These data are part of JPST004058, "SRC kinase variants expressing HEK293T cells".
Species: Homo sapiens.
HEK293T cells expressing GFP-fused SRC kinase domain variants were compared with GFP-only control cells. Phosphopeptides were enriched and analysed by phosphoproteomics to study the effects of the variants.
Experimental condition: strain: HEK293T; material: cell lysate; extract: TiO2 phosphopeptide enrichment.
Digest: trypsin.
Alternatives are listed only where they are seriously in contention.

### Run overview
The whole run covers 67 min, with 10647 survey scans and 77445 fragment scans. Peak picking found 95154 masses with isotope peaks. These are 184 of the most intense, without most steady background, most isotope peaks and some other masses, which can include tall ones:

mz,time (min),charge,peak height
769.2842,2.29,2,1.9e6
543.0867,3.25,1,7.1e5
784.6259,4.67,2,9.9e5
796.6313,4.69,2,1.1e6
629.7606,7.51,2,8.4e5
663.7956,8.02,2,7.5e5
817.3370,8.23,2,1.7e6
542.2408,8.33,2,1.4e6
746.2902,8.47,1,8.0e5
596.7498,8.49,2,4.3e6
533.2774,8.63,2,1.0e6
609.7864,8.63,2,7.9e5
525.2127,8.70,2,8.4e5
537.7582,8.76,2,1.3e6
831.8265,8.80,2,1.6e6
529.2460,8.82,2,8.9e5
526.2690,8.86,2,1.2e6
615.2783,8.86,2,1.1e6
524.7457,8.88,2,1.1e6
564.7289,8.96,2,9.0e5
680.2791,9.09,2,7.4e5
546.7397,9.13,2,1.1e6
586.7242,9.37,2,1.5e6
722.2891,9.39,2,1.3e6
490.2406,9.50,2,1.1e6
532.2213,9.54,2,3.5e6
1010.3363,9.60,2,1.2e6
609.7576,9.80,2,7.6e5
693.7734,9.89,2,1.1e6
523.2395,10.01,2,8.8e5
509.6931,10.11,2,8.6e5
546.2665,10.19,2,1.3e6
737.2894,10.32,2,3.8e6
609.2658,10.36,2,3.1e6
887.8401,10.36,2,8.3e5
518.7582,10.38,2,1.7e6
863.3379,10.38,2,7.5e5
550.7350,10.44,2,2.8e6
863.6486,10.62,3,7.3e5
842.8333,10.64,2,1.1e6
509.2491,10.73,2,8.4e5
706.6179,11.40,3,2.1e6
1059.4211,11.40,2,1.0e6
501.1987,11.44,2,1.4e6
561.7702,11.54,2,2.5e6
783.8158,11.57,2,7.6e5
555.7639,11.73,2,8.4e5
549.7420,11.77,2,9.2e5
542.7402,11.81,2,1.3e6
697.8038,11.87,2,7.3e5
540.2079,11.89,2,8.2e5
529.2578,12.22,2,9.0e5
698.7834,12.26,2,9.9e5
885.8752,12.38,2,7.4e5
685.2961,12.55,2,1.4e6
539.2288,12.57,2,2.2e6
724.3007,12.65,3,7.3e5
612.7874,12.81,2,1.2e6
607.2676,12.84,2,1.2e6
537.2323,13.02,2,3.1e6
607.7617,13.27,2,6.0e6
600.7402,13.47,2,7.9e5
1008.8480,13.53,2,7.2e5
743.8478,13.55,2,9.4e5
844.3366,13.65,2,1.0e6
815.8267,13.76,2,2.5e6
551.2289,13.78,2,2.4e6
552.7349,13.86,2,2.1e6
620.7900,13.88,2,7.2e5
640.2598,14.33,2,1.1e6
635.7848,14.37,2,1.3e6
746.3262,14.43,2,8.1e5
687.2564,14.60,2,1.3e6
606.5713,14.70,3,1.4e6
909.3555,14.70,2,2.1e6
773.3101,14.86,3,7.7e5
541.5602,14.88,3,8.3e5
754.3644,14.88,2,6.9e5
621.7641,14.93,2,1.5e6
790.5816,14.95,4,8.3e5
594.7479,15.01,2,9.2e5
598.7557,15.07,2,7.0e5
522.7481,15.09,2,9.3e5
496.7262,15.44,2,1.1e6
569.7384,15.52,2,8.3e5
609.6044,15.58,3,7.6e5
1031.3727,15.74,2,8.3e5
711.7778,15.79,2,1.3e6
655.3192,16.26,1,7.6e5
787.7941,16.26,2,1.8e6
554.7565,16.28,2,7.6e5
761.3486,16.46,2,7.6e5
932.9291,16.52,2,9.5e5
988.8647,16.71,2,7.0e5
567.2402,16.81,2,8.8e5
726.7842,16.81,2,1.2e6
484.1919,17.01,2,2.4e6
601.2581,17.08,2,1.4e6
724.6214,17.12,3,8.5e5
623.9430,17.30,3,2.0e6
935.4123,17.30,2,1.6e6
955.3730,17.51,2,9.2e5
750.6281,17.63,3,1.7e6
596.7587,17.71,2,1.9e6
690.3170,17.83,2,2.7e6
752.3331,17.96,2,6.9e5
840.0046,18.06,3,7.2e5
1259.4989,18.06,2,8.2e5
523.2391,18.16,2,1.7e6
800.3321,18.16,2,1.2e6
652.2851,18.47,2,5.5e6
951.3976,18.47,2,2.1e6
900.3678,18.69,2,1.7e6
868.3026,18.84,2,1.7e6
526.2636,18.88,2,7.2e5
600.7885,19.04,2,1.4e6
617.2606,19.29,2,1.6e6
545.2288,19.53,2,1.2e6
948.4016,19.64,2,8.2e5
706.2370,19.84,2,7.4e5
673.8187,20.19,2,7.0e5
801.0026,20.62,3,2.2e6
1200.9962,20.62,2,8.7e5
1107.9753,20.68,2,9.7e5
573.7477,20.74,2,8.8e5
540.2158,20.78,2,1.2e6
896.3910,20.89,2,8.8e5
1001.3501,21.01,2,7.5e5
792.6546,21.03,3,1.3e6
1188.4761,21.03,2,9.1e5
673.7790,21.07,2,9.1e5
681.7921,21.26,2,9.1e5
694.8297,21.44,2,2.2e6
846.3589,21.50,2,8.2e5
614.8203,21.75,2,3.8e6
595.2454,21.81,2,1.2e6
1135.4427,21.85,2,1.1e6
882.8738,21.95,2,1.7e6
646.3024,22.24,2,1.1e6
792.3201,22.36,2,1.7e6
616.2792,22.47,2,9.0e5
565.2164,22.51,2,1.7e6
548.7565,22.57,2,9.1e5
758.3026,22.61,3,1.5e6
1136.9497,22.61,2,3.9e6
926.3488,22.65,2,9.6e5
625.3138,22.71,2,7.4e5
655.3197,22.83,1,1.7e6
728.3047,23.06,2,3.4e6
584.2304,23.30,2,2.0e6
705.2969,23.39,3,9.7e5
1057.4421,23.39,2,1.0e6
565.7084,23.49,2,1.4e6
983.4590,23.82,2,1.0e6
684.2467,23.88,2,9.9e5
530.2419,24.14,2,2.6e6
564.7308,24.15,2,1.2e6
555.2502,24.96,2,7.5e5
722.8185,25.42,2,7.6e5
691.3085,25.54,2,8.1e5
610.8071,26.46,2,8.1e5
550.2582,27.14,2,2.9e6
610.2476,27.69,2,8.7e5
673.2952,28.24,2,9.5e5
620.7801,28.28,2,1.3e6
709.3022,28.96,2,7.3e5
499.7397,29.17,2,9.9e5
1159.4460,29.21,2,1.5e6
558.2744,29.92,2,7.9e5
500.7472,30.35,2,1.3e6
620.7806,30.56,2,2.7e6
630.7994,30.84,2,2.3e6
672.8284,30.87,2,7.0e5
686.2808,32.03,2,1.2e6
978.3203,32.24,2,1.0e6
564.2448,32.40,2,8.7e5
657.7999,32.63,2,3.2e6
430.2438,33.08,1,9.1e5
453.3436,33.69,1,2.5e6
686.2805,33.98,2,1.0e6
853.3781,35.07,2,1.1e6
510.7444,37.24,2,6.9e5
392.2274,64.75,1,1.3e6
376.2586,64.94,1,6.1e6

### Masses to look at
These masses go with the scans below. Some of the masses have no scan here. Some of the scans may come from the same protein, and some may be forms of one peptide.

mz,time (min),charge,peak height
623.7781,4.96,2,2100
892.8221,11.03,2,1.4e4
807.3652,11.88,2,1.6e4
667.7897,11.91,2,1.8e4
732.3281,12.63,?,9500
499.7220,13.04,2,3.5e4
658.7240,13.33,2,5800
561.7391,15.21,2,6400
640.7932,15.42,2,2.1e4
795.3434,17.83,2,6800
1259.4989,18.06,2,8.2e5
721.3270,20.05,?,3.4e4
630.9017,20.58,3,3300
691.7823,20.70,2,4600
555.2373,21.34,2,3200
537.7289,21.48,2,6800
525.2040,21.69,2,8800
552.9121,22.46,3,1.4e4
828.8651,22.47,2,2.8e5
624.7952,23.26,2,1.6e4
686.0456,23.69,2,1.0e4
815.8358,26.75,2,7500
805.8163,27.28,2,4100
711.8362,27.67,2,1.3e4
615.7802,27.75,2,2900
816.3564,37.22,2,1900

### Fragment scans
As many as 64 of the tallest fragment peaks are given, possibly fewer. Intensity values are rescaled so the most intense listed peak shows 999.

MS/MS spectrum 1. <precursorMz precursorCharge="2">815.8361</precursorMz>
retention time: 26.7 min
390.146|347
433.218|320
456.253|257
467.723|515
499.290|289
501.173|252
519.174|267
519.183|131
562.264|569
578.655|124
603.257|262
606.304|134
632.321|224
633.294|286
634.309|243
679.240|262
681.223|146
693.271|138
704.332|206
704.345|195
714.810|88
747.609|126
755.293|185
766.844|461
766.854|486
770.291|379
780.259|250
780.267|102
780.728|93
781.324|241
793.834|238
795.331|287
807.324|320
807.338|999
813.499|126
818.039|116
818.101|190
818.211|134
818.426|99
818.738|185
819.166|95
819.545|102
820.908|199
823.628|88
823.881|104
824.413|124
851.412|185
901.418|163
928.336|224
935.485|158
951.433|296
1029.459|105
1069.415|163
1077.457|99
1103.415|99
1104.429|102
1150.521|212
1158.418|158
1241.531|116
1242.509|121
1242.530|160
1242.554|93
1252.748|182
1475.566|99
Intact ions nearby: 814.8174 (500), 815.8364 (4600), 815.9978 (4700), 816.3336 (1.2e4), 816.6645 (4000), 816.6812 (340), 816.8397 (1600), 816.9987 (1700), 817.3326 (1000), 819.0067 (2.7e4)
What it could be:
  RFEEAAFTC[Carbamidomethyl]EY[Phospho]K (near certain)
Interpreted peaks:
* 390.146 = y2
* 433.218 = b3
* 467.723 = b8-18^2
* 501.173 = y3-18
* 519.183 = y3
* 562.264 = b4
* 633.294 = b5
* 704.332 = b6
* 766.844 = precursor-98^2
* 780.267 = y5
* 807.324 = precursor-17^2
* 851.412 = b7
* 1069.415 = y8
* 1241.531 = b10
* 1242.530 = b10 13C

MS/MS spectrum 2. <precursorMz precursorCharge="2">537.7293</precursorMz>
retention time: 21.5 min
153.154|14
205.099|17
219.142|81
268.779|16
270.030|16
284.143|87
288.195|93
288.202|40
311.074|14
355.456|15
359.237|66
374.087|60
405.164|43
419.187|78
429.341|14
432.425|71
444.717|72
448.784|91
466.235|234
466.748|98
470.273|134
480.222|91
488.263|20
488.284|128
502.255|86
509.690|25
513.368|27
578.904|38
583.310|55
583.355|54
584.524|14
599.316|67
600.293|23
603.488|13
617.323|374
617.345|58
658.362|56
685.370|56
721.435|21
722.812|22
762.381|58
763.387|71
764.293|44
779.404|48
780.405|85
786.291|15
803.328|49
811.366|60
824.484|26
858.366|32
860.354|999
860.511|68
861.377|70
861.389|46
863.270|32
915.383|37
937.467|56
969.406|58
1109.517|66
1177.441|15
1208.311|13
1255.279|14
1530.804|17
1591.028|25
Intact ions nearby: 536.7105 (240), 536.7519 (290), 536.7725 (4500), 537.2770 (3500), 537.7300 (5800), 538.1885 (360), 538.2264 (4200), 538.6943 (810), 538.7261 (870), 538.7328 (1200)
What it could be:
  DVY[Phospho]EEAIR (near certain)
Interpreted peaks:
* 288.202 = y2
* 359.237 = y3
* 470.273 = y4-18
* 480.222 = y7^2
* 488.284 = y4
* 599.316 = y5-18
* 600.293 = y5-17
* 617.323 = y5
* 860.354 = y6

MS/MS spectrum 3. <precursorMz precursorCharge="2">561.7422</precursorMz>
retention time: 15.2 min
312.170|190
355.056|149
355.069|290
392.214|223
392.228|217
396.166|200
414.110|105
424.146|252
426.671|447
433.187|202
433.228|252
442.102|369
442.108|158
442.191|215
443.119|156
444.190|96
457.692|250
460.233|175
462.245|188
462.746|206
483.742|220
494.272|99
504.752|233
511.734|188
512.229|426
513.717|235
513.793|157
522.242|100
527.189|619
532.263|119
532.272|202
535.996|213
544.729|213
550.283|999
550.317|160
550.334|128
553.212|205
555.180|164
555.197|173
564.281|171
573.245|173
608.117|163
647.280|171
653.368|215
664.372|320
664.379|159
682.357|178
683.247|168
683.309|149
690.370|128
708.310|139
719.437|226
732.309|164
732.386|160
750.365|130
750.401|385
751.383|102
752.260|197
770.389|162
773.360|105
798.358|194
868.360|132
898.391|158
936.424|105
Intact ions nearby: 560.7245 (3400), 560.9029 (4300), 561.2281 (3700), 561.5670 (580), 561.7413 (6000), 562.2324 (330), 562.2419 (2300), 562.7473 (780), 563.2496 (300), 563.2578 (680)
What it could be:
  EY[Phospho]SIGTGSTK (very likely)
Interpreted peaks:
* 355.069 = b2-18
* 392.214 = y4
* 442.102 = b3-18
* 532.272 = y6-18
* 550.283 = y6
* 555.180 = b4-18
* 732.386 = y8-18
* 750.401 = y8

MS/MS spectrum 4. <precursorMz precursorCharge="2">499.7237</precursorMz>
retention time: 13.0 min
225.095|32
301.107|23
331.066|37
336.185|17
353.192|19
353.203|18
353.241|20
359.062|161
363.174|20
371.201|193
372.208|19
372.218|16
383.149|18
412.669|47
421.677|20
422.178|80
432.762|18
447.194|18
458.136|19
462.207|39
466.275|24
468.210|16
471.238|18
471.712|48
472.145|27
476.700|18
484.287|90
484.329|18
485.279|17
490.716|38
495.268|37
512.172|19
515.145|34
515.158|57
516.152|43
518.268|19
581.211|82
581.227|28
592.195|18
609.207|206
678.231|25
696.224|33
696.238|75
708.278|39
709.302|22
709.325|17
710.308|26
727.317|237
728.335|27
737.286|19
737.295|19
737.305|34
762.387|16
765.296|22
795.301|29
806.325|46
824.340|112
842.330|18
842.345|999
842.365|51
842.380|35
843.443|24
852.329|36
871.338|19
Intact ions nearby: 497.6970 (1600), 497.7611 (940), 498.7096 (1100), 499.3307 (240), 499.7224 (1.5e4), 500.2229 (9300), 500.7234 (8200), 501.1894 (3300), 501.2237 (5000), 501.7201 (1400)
What it could be:
  GVDY[Phospho]IHSK (near certain)
Interpreted peaks:
* 331.066 = int(DY[Phospho]-28)
* 353.192 = y3-18
* 359.062 = int(DY[Phospho])
* 371.201 = y3
* 383.149 = b6^2
* 412.669 = y6-18^2
* 421.677 = y6^2
* 462.207 = y7-18^2
* 466.275 = y4-18
* 472.145 = int(DY[Phospho]I)
* 484.287 = y4
* 490.716 = precursor-18^2
* 515.158 = b4
* 581.211 = int(Y[Phospho]IHS)
* 609.207 = int(DY[Phospho]IH)
* 709.302 = y5-18
* 727.317 = y5
* 737.305 = a6
* 765.296 = b6
* 824.340 = y6-18
* 842.345 = y6
* 852.329 = b7

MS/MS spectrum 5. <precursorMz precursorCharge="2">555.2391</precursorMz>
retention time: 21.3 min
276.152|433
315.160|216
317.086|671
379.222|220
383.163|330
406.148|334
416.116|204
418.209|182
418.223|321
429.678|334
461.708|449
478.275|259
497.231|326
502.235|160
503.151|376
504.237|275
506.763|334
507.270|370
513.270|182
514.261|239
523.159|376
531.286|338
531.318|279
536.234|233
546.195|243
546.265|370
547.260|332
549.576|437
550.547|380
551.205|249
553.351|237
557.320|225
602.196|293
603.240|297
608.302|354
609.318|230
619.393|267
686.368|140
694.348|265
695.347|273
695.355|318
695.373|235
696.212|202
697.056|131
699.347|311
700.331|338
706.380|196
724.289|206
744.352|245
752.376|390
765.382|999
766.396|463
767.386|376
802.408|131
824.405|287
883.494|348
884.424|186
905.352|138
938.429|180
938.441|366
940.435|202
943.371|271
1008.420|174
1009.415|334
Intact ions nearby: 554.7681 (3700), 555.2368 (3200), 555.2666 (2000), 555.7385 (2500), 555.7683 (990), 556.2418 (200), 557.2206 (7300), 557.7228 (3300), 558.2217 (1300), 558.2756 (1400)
What it could be:
  TY[Phospho]AYLENR (very likely)
  T[Phospho]YAYLENR (long shot)
The site of the modification is ambiguous.
Interpreted peaks (first sequence):
* 317.086 = a2
* 416.116 = b3
* 418.209 = y3
* 513.270 = y4-18
* 514.261 = y4-17
* 531.286 = y4
* 694.348 = y5
* 765.382 = y6
* 1008.420 = y7

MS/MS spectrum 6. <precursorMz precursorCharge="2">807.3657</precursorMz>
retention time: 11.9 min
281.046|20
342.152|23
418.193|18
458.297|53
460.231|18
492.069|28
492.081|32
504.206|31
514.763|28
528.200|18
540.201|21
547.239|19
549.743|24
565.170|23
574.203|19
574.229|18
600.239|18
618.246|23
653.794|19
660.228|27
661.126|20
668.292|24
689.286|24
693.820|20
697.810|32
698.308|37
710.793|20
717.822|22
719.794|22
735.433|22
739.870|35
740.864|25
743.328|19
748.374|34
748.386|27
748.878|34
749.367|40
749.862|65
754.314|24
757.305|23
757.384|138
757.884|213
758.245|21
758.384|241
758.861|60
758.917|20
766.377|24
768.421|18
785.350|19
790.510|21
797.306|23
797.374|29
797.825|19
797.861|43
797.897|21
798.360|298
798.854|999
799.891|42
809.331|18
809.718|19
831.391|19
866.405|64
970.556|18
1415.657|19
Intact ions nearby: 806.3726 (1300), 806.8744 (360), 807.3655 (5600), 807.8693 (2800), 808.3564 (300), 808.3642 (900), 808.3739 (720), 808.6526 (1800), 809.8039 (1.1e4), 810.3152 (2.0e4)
What it could be:
  QTETSVNASRS[Phospho]PEK (likely)
  QTETSVNAS[Phospho]RSPEK (long shot)
The site of the modification is ambiguous.
Interpreted peaks (first sequence):
* 540.201 = y4
* 547.239 = b5
* 743.328 = y13^2
* 758.384 = precursor-98^2
* 798.360 = precursor-18^2
* 798.854 = precursor-17^2
* 831.391 = b8

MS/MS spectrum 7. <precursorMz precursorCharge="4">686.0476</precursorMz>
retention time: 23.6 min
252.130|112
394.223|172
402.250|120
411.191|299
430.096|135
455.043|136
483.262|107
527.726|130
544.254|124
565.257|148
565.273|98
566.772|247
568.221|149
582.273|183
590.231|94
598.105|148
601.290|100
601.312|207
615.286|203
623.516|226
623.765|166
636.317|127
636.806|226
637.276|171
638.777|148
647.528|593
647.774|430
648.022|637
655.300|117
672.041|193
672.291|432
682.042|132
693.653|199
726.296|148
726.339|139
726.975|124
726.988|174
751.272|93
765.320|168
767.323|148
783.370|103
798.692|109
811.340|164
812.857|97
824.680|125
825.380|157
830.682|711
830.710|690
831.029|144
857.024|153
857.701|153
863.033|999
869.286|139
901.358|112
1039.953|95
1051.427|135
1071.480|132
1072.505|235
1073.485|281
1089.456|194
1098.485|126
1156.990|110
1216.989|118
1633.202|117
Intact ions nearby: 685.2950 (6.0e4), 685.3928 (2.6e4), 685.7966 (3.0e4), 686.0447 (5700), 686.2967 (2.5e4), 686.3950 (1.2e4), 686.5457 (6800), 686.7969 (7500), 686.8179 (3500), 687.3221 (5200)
What it could be:
  GPPPTDPY[Phospho]GRPPPYDRGDY[Phospho]GPPGR (toss-up)
  GPPPTDPYGRPPPY[Phospho]DRGDY[Phospho]GPPGR (long shot)
The site of the modification is ambiguous.
Interpreted peaks (first sequence):
* 252.130 = b3
* 483.262 = y5
* 527.726 = y9^2
* 565.257 = b6
* 615.286 = b16^3
* 647.528 = y22^4
* 647.774 = b12-18^2
* 726.296 = y6
* 751.272 = int(PPTDPY[Phospho])
* 830.682 = y21^3
* 863.033 = y22^3

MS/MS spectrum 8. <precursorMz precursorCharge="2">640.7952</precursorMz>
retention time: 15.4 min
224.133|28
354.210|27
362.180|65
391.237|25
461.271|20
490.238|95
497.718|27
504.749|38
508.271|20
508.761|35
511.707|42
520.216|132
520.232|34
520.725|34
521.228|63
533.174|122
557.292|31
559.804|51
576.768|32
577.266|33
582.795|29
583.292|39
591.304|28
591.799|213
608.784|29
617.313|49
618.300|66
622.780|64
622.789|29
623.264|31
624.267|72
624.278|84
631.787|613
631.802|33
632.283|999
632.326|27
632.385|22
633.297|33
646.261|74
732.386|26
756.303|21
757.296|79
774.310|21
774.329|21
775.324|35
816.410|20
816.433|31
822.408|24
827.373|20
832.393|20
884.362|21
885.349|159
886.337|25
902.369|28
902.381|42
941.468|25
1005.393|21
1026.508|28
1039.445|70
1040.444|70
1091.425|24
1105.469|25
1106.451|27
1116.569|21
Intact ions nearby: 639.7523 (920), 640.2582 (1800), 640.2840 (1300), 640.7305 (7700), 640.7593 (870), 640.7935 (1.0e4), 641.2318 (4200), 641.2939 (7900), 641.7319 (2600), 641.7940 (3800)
What it could be:
  QIHQQLY[Phospho]DR (near certain)
Interpreted peaks:
* 362.180 = b3-17
* 490.238 = b4-17
* 511.707 = y7-17^2
* 520.216 = y7^2
* 533.174 = y3
* 576.768 = y8^2
* 577.266 = y8^2 13C
* 591.799 = precursor-98^2
* 617.313 = b5-18
* 618.300 = b5-17
* 631.787 = precursor-18^2
* 632.283 = precursor-17^2
* 646.261 = y4
* 756.303 = y5-18
* 757.296 = y5-17
* 774.310 = y5
* 884.362 = y6-18
* 885.349 = y6-17
* 902.381 = y6
* 1039.445 = y7
* 1040.444 = y7 13C
* 1106.451 = b8

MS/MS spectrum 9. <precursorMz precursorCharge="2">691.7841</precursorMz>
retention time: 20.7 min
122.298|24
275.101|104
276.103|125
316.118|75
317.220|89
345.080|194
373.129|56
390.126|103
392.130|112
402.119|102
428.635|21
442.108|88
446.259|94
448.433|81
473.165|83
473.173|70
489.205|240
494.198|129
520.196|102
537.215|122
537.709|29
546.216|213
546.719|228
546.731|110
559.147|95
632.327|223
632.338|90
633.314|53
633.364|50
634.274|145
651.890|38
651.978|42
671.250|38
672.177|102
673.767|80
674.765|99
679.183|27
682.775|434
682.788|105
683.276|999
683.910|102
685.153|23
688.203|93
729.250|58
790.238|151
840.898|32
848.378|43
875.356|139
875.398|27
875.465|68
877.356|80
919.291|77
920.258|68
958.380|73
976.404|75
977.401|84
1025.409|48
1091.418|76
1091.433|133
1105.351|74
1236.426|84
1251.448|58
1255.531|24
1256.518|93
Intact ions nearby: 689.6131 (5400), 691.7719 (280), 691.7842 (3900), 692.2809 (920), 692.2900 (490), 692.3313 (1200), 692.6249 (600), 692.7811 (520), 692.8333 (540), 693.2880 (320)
What it could be:
  QYDTY[Phospho]GEEGLK (near certain)
Interpreted peaks:
* 275.101 = b2-17
* 317.220 = y3
* 390.126 = b3-17
* 446.259 = y4
* 537.215 = y9-18^2
* 537.709 = y9-17^2
* 546.216 = y9^2
* 546.719 = y9^2 13C
* 559.147 = int(Y[Phospho]GEE)
* 632.327 = y6
* 682.775 = precursor-18^2
* 683.276 = precursor-17^2
* 790.238 = b6-18
* 875.356 = y7
* 919.291 = b7-18
* 920.258 = b7-17
* 958.380 = y8-18
* 976.404 = y8
* 977.401 = y8 13C
* 1091.433 = y9
* 1105.351 = b9-18

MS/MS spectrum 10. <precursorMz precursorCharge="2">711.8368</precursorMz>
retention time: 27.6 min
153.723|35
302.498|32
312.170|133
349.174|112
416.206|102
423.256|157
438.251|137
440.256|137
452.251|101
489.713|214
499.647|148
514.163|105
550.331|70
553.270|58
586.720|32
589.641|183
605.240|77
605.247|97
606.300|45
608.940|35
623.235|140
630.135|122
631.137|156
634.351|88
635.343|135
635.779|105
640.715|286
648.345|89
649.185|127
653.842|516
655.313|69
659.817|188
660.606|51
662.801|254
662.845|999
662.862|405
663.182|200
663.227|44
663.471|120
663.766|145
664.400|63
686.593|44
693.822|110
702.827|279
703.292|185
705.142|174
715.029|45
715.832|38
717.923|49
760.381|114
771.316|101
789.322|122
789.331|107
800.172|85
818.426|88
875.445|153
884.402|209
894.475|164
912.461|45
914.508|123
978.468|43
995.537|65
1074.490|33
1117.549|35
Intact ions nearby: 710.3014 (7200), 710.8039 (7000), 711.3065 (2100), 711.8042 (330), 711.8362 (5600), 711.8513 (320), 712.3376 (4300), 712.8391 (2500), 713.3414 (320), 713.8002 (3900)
What it could be:
  [Gln->pyro-Glu]-QRS[Phospho]LGPSLATDKS (very likely)
Interpreted peaks:
* 349.174 = y3
* 605.247 = b5
* 634.351 = y6
* 662.845 = precursor-98^2
* 702.827 = precursor-18^2
* 771.316 = b7-18
* 789.331 = b7
* 818.426 = y8
* 875.445 = y9
* 884.402 = b8-18
* 1074.490 = b10

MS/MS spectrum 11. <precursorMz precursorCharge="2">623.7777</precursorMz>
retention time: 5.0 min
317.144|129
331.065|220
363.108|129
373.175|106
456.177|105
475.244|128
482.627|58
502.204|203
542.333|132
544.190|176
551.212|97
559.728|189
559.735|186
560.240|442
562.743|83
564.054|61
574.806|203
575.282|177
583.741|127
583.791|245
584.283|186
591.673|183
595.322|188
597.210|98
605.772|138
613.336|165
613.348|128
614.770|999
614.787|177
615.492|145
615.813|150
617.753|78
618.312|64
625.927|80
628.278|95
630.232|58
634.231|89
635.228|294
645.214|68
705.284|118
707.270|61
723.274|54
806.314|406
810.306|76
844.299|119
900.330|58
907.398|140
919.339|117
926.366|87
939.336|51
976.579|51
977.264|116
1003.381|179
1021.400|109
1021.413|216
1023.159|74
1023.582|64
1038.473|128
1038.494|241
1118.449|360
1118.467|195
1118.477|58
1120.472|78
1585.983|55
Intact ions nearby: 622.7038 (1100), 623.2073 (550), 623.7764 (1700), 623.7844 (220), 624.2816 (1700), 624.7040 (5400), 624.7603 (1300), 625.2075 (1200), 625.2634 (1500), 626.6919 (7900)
What it could be:
  KPSQTASY[Phospho]ER (very likely)
Interpreted peaks:
* 317.144 = int(SQT)
* 502.204 = y8-18^2
* 551.212 = y9-17^2
* 559.728 = y9^2
* 595.322 = b6-18
* 613.336 = b6
* 614.770 = precursor-18^2
* 634.231 = y4
* 806.314 = y6
* 926.366 = b8-17
* 1003.381 = y8-18
* 1021.400 = y8
* 1118.449 = y9

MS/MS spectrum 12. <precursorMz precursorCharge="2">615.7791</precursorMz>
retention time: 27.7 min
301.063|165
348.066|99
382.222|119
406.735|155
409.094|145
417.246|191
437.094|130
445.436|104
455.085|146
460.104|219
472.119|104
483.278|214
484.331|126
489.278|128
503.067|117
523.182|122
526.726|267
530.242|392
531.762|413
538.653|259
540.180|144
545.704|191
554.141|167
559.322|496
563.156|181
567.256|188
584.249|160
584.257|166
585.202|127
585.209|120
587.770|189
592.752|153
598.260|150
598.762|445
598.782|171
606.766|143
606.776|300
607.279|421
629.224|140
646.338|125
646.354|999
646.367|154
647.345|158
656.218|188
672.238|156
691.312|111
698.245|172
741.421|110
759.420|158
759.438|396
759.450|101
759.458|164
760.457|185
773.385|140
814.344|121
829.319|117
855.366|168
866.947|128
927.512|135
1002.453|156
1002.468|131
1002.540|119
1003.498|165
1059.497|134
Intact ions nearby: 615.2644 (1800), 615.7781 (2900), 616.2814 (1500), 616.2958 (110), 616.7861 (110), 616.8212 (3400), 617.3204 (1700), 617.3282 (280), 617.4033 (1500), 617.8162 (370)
What it could be:
  GNGY[Phospho]ISAAELR (near certain)
Interpreted peaks:
* 417.246 = y3
* 472.119 = b4
* 559.322 = y5
* 585.209 = b5
* 606.776 = precursor-18^2
* 607.279 = precursor-18^2 13C
* 646.354 = y6
* 672.238 = b6
* 741.421 = y7-18
* 759.438 = y7
* 1002.468 = y8
* 1059.497 = y9

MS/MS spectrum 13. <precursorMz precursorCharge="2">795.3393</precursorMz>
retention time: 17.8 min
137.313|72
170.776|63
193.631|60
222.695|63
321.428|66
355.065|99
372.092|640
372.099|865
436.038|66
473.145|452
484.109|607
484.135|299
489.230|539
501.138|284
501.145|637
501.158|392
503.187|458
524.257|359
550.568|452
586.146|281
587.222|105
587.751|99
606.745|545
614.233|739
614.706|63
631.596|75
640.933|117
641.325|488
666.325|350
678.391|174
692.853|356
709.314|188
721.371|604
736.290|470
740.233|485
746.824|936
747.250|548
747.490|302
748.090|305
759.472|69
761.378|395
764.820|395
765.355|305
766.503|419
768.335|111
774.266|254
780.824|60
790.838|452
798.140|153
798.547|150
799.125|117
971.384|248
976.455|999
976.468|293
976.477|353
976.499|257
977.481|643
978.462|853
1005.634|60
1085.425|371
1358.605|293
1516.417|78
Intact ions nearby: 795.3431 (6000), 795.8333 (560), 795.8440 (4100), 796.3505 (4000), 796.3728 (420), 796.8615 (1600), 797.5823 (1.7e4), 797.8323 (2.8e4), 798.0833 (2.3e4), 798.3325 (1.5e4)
What it could be:
  Y[Phospho]QELPNSGPPHDR (very likely)
Interpreted peaks:
* 355.065 = b2-17
* 372.092 = b2
* 473.145 = a3
* 484.109 = b3-17
* 501.138 = b3
* 524.257 = y4
* 614.233 = b4
* 765.355 = y7
* 976.455 = y9

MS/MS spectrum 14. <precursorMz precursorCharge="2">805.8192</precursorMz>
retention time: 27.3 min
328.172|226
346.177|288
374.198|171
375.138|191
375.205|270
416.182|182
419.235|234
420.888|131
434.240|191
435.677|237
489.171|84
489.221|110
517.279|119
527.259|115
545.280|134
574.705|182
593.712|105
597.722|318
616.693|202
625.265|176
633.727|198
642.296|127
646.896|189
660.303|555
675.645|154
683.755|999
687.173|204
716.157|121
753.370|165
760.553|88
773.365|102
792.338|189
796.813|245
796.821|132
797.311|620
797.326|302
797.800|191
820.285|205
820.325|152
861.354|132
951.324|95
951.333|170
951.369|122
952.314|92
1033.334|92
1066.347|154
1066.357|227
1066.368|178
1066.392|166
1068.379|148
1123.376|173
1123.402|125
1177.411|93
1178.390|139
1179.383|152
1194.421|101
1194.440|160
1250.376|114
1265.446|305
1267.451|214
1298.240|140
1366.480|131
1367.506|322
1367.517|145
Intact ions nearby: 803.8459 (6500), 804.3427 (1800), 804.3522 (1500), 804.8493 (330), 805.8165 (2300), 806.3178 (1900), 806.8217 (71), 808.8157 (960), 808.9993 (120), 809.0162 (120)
What it could be:
  MLTAQDMSY[Phospho]DEAR (near certain)
Interpreted peaks:
* 328.172 = b3-18
* 346.177 = b3
* 375.205 = y3
* 517.279 = a5
* 527.259 = b5-18
* 545.280 = b5
* 597.722 = y9^2
* 642.296 = b6-18
* 660.303 = b6
* 683.755 = y11^2
* 796.813 = precursor-18^2
* 797.311 = precursor-17^2
* 820.285 = y6
* 861.354 = b8-17
* 951.324 = y7
* 1066.357 = y8
* 1194.421 = y9
* 1265.446 = y10
* 1366.480 = y11

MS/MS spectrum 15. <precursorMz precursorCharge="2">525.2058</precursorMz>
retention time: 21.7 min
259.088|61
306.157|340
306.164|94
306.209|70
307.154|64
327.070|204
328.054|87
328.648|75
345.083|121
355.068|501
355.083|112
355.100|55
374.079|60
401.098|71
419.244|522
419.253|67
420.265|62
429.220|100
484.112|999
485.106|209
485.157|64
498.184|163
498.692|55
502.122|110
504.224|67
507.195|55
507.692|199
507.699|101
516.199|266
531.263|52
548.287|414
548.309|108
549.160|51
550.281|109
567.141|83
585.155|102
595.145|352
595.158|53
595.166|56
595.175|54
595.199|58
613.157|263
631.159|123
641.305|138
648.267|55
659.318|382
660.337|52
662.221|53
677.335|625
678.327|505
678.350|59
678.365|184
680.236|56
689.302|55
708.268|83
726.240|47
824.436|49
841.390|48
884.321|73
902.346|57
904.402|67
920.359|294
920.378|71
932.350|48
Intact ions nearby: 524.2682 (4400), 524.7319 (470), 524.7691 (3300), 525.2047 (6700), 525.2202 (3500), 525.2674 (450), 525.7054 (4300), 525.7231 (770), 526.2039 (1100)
What it could be:
  EY[Phospho]EEIMR (very likely)
Interpreted peaks:
* 306.157 = y2
* 345.083 = a2
* 355.068 = b2-18
* 419.244 = y3
* 484.112 = b3-18
* 502.122 = b3
* 516.199 = precursor-18^2
* 531.263 = y4-17
* 548.287 = y4
* 613.157 = b4-18
* 631.159 = b4
* 659.318 = y5-18
* 677.335 = y5
* 726.240 = b5-18
* 902.346 = y6-18
* 920.359 = y6

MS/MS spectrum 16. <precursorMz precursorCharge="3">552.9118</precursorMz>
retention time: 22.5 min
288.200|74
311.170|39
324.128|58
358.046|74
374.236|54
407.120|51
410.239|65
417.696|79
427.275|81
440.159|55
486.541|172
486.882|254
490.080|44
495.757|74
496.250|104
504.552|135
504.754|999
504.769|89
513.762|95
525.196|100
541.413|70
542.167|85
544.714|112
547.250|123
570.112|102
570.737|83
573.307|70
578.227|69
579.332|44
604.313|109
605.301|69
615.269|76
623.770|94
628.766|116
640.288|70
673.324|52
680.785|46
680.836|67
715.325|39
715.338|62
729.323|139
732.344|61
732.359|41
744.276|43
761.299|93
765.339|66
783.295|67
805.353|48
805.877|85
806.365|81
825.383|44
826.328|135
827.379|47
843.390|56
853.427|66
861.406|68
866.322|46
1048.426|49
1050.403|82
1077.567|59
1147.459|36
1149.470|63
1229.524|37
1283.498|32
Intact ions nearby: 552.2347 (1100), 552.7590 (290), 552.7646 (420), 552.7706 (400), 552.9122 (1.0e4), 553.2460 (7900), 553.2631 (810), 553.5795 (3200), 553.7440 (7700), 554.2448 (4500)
What it could be:
  GAAPNVVY[Phospho]TY[Phospho]TGKR (very likely)
Interpreted peaks:
* 623.770 = y9^2
* 680.785 = y10^2
* 729.323 = y11^2
* 805.353 = y6
* 1147.459 = y8
* 1229.524 = y9-17

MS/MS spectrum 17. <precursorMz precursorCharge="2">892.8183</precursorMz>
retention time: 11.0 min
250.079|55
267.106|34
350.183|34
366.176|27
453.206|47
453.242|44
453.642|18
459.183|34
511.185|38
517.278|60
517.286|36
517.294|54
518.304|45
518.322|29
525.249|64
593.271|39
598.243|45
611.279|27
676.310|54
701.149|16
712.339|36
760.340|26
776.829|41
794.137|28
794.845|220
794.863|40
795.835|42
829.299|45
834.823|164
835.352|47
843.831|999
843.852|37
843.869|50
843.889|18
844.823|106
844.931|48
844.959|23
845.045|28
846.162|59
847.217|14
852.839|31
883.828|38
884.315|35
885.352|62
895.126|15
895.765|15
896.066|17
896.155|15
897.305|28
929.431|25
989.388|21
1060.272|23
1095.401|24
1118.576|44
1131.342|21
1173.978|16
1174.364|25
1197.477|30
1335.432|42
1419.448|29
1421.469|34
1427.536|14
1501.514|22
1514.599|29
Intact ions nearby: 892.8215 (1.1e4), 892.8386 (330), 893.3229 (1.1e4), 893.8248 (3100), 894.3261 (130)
What it could be: no peptide assigned

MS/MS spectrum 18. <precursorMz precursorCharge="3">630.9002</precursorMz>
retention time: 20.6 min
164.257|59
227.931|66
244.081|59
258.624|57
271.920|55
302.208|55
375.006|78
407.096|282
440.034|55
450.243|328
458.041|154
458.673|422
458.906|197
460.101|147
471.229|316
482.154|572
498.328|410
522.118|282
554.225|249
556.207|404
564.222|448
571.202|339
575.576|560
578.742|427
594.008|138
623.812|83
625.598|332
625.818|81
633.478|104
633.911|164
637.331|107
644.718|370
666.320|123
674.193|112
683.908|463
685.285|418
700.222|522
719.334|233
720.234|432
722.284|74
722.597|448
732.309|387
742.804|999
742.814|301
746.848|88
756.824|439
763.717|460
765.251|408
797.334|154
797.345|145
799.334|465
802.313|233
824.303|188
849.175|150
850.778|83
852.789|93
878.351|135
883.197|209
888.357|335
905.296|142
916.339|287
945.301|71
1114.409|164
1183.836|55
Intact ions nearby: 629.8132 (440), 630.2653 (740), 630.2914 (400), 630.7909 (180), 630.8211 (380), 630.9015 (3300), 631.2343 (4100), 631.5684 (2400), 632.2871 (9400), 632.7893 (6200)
What it could be:
  Y[Phospho]YDSRPGGYGY[Phospho]GYGR (long shot)
  YY[Phospho]DSRPGGYGY[Phospho]GYGR (long shot)
  YY[Phospho]DSRPGGY[Phospho]GYGYGR (long shot)
  Y[Phospho]YDSRPGGY[Phospho]GYGYGR (long shot)
The site of the modification is ambiguous.
Interpreted peaks (first sequence):
* 407.096 = b2
* 522.118 = b3
* 685.285 = y12^2
* 720.234 = b11^2
* 742.804 = y13^2
* 765.251 = b5

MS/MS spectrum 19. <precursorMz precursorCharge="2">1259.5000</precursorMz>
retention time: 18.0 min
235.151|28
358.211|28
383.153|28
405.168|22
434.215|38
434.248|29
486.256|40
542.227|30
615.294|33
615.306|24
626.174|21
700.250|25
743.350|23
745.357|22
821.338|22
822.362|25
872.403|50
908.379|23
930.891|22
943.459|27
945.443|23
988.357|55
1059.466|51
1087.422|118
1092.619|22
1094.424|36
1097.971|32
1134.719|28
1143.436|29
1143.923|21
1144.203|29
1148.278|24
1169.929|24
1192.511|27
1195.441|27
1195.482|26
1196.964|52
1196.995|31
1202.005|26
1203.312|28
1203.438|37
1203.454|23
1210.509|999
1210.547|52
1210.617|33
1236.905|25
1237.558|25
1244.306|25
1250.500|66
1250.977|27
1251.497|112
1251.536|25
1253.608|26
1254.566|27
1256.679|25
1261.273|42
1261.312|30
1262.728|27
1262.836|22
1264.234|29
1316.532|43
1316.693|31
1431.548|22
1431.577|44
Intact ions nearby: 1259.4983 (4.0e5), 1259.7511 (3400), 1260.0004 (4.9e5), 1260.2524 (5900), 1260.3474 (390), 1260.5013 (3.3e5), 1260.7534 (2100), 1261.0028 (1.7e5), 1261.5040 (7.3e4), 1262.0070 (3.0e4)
What it could be:
  KVEEEQEADEEDVS[Phospho]EEEAESK (likely)
  KVEEEQEADEEDVSEEEAES[Phospho]K (long shot)
The site of the modification is ambiguous.
Interpreted peaks (first sequence):
* 486.256 = b4
* 615.294 = b5
* 743.350 = b6
* 821.338 = y7
* 872.403 = b7
* 988.357 = y8
* 1087.422 = y9
* 1195.441 = y20^2
* 1210.509 = precursor-98^2
* 1250.500 = precursor-18^2
* 1250.977 = precursor-17^2
* 1316.532 = b11
* 1431.577 = b12

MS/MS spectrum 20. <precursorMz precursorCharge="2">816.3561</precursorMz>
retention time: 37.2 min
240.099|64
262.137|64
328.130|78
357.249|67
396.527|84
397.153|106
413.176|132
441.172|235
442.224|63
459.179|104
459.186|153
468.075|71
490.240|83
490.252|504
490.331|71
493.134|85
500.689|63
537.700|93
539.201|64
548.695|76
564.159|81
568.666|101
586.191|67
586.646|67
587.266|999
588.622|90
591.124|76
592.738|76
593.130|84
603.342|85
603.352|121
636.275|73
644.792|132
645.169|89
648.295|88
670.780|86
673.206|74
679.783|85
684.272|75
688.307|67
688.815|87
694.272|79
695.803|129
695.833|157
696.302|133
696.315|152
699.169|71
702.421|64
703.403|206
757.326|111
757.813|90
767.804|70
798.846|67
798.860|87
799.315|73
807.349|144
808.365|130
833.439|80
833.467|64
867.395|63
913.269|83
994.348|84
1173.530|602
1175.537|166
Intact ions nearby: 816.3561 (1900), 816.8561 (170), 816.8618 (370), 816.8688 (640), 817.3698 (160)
What it could be:
  EQSNPY[Phospho]MVLDIDK (very likely)
Interpreted peaks:
* 240.099 = b2-18
* 262.137 = y2
* 441.172 = b4-18
* 459.186 = b4
* 490.252 = y4
* 539.201 = b5-17
* 587.266 = y9^2
* 603.342 = y5
* 799.315 = int(PY[Phospho]MVLD)
* 807.349 = precursor-18^2
* 833.439 = y7
* 913.269 = b7-17
* 1173.530 = y9

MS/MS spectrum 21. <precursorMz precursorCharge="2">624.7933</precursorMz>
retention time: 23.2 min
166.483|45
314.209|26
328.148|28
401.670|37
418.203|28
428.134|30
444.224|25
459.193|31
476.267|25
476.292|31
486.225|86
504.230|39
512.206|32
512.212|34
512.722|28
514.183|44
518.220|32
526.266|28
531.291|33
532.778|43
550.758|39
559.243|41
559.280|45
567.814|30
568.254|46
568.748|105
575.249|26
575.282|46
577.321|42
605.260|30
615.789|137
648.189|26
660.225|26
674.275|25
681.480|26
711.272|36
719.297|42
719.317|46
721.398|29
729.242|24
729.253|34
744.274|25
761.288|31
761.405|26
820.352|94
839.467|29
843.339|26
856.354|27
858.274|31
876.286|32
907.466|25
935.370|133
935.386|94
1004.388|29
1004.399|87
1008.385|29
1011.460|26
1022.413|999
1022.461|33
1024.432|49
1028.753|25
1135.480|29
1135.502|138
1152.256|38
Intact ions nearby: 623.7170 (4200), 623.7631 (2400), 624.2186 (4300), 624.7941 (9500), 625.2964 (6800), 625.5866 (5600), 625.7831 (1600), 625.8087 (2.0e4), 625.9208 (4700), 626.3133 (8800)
What it could be:
  ILSDTY[Phospho]TVEK (near certain)
Interpreted peaks:
* 314.209 = b3
* 401.670 = y6-18^2
* 459.193 = y7-18^2
* 476.267 = y4
* 559.243 = y9-18^2
* 568.254 = y9^2
* 615.789 = precursor-18^2
* 719.297 = y5
* 820.352 = y6
* 856.354 = b7-18
* 935.370 = y7
* 1004.399 = y8-18
* 1022.413 = y8
* 1135.502 = y9

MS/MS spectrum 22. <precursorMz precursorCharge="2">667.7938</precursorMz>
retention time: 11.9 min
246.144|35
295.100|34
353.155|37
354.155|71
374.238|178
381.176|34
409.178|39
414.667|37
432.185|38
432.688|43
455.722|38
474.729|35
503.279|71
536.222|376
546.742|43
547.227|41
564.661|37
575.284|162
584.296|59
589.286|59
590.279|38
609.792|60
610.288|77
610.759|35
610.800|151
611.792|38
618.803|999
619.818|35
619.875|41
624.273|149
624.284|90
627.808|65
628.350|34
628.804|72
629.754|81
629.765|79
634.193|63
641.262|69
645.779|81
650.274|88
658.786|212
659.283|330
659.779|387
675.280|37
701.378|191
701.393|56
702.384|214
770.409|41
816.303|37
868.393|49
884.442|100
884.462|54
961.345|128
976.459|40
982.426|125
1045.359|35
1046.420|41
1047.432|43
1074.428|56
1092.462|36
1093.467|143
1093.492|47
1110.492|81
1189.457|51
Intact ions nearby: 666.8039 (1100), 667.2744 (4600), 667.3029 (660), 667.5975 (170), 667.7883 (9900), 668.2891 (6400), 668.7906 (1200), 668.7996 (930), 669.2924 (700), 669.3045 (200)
What it could be:
  SHQNS[Phospho]PTELNK (near certain)
Interpreted peaks:
* 353.155 = b3
* 374.238 = y3
* 432.185 = b8-98^2
* 503.279 = y4
* 536.222 = b5-98
* 546.742 = y9-18^2
* 547.227 = y9-17^2
* 575.284 = y10-98^2
* 618.803 = precursor-98^2
* 624.273 = y10^2
* 634.193 = b5
* 658.786 = precursor-18^2
* 659.283 = precursor-17^2
* 659.779 = precursor-17^2 13C
* 701.378 = y6
* 770.409 = y7-98
* 868.393 = y7
* 884.442 = y8-98
* 961.345 = b8
* 976.459 = b9-98
* 982.426 = y8
* 1074.428 = b9
* 1092.462 = y9-18
* 1093.467 = y9-17
* 1110.492 = y9

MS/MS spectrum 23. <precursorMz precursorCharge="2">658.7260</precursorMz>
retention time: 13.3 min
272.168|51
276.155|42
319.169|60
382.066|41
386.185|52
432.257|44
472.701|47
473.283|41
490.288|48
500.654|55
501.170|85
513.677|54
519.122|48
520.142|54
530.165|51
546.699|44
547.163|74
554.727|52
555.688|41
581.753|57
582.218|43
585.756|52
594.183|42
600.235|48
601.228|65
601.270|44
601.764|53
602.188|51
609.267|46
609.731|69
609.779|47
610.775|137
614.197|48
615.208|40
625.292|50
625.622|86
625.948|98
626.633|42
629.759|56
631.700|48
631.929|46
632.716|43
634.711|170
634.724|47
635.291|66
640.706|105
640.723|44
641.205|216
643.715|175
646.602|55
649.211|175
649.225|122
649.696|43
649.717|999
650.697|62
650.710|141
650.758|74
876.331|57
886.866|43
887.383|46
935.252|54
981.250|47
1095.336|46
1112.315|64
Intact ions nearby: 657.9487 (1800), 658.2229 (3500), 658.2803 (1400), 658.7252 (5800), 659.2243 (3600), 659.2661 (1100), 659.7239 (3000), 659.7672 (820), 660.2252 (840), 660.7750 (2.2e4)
What it could be:
  T[Phospho]VC[Carbamidomethyl]SMGTGTS[Phospho]R (long shot)
  T[Phospho]VC[Carbamidomethyl]SMGT[Phospho]GTSR (long shot)
  T[Phospho]VC[Carbamidomethyl]SMGTGT[Phospho]SR (long shot)
  T[Phospho]VC[Carbamidomethyl]S[Phospho]MGTGTSR (long shot)
The site of the modification is ambiguous.
Interpreted peaks (first sequence):
* 601.228 = y5
* 609.731 = precursor-98^2
* 649.717 = precursor-18^2
* 876.331 = y8

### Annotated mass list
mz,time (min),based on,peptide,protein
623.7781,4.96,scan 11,KPSQTASY[Phospho]ER,PPP1R13L
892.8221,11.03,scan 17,unlabelled,-
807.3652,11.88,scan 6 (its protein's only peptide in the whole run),QTETSVNASRS[Phospho]PEK (site uncertain),MPHOSPH9 (rests on one peptide)
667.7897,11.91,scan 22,SHQNS[Phospho]PTELNK,RBL2
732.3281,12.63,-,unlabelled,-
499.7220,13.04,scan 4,GVDY[Phospho]IHSK,EIF2AK2
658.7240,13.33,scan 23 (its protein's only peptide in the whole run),T[Phospho]VC[Carbamidomethyl]SMGTGTS[Phospho]R (only a guess),"NOCT, if the peptide is right (rests on one peptide)"
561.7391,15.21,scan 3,EY[Phospho]SIGTGSTK,EIF2AK2
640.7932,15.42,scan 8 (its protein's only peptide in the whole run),QIHQQLY[Phospho]DR,TBCD (rests on one peptide)
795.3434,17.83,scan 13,Y[Phospho]QELPNSGPPHDR,EIF2AK2
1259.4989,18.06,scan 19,KVEEEQEADEEDVS[Phospho]EEEAESK (site uncertain),TMX1
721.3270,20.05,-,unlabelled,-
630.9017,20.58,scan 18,Y[Phospho]YDSRPGGYGY[Phospho]GYGR (only a guess),"RBM3, if the peptide is right"
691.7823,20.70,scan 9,QYDTY[Phospho]GEEGLK,DNAJB11
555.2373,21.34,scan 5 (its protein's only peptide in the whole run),TY[Phospho]AYLENR (site uncertain),TENT2 (rests on one peptide)
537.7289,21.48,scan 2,DVY[Phospho]EEAIR,XAB2
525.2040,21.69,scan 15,EY[Phospho]EEIMR,UBTF
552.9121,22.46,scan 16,GAAPNVVY[Phospho]TY[Phospho]TGKR,CPSF6
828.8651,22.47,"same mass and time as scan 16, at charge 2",GAAPNVVY[Phospho]TY[Phospho]TGKR,CPSF6
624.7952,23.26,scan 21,ILSDTY[Phospho]TVEK,HAUS4
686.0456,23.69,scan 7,GPPPTDPY[Phospho]GRPPPYDRGDY[Phospho]GPPGR (site uncertain),CPSF6
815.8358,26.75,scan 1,RFEEAAFTC[Carbamidomethyl]EY[Phospho]K,LIG1
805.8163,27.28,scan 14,MLTAQDMSY[Phospho]DEAR,SPTBN1
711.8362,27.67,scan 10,[Gln->pyro-Glu]-QRS[Phospho]LGPSLATDKS,TMX1
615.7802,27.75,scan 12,GNGY[Phospho]ISAAELR,CALM1
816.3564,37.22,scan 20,EQSNPY[Phospho]MVLDIDK,ROCK2

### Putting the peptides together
- Scans 3, 4 and 13: 3 peptides of Interferon-induced, double-stranded RNA-activated protein kinase (EIF2AK2, P19525). These scans cover residues 27-39, 141-150 and 401-408 of its 551 residues.
- Scans 7 and 16: 2 peptides of Cleavage and polyadenylation specificity factor subunit 6 (CPSF6, Q16630). These scans cover residues 67-80 and 377-400 of its 551 residues.
- Scans 10 and 19: 2 peptides of Thioredoxin-related transmembrane protein 1 (TMX1, Q9H3N1). These scans cover residues 234-254 and 268-280 of its 280 residues.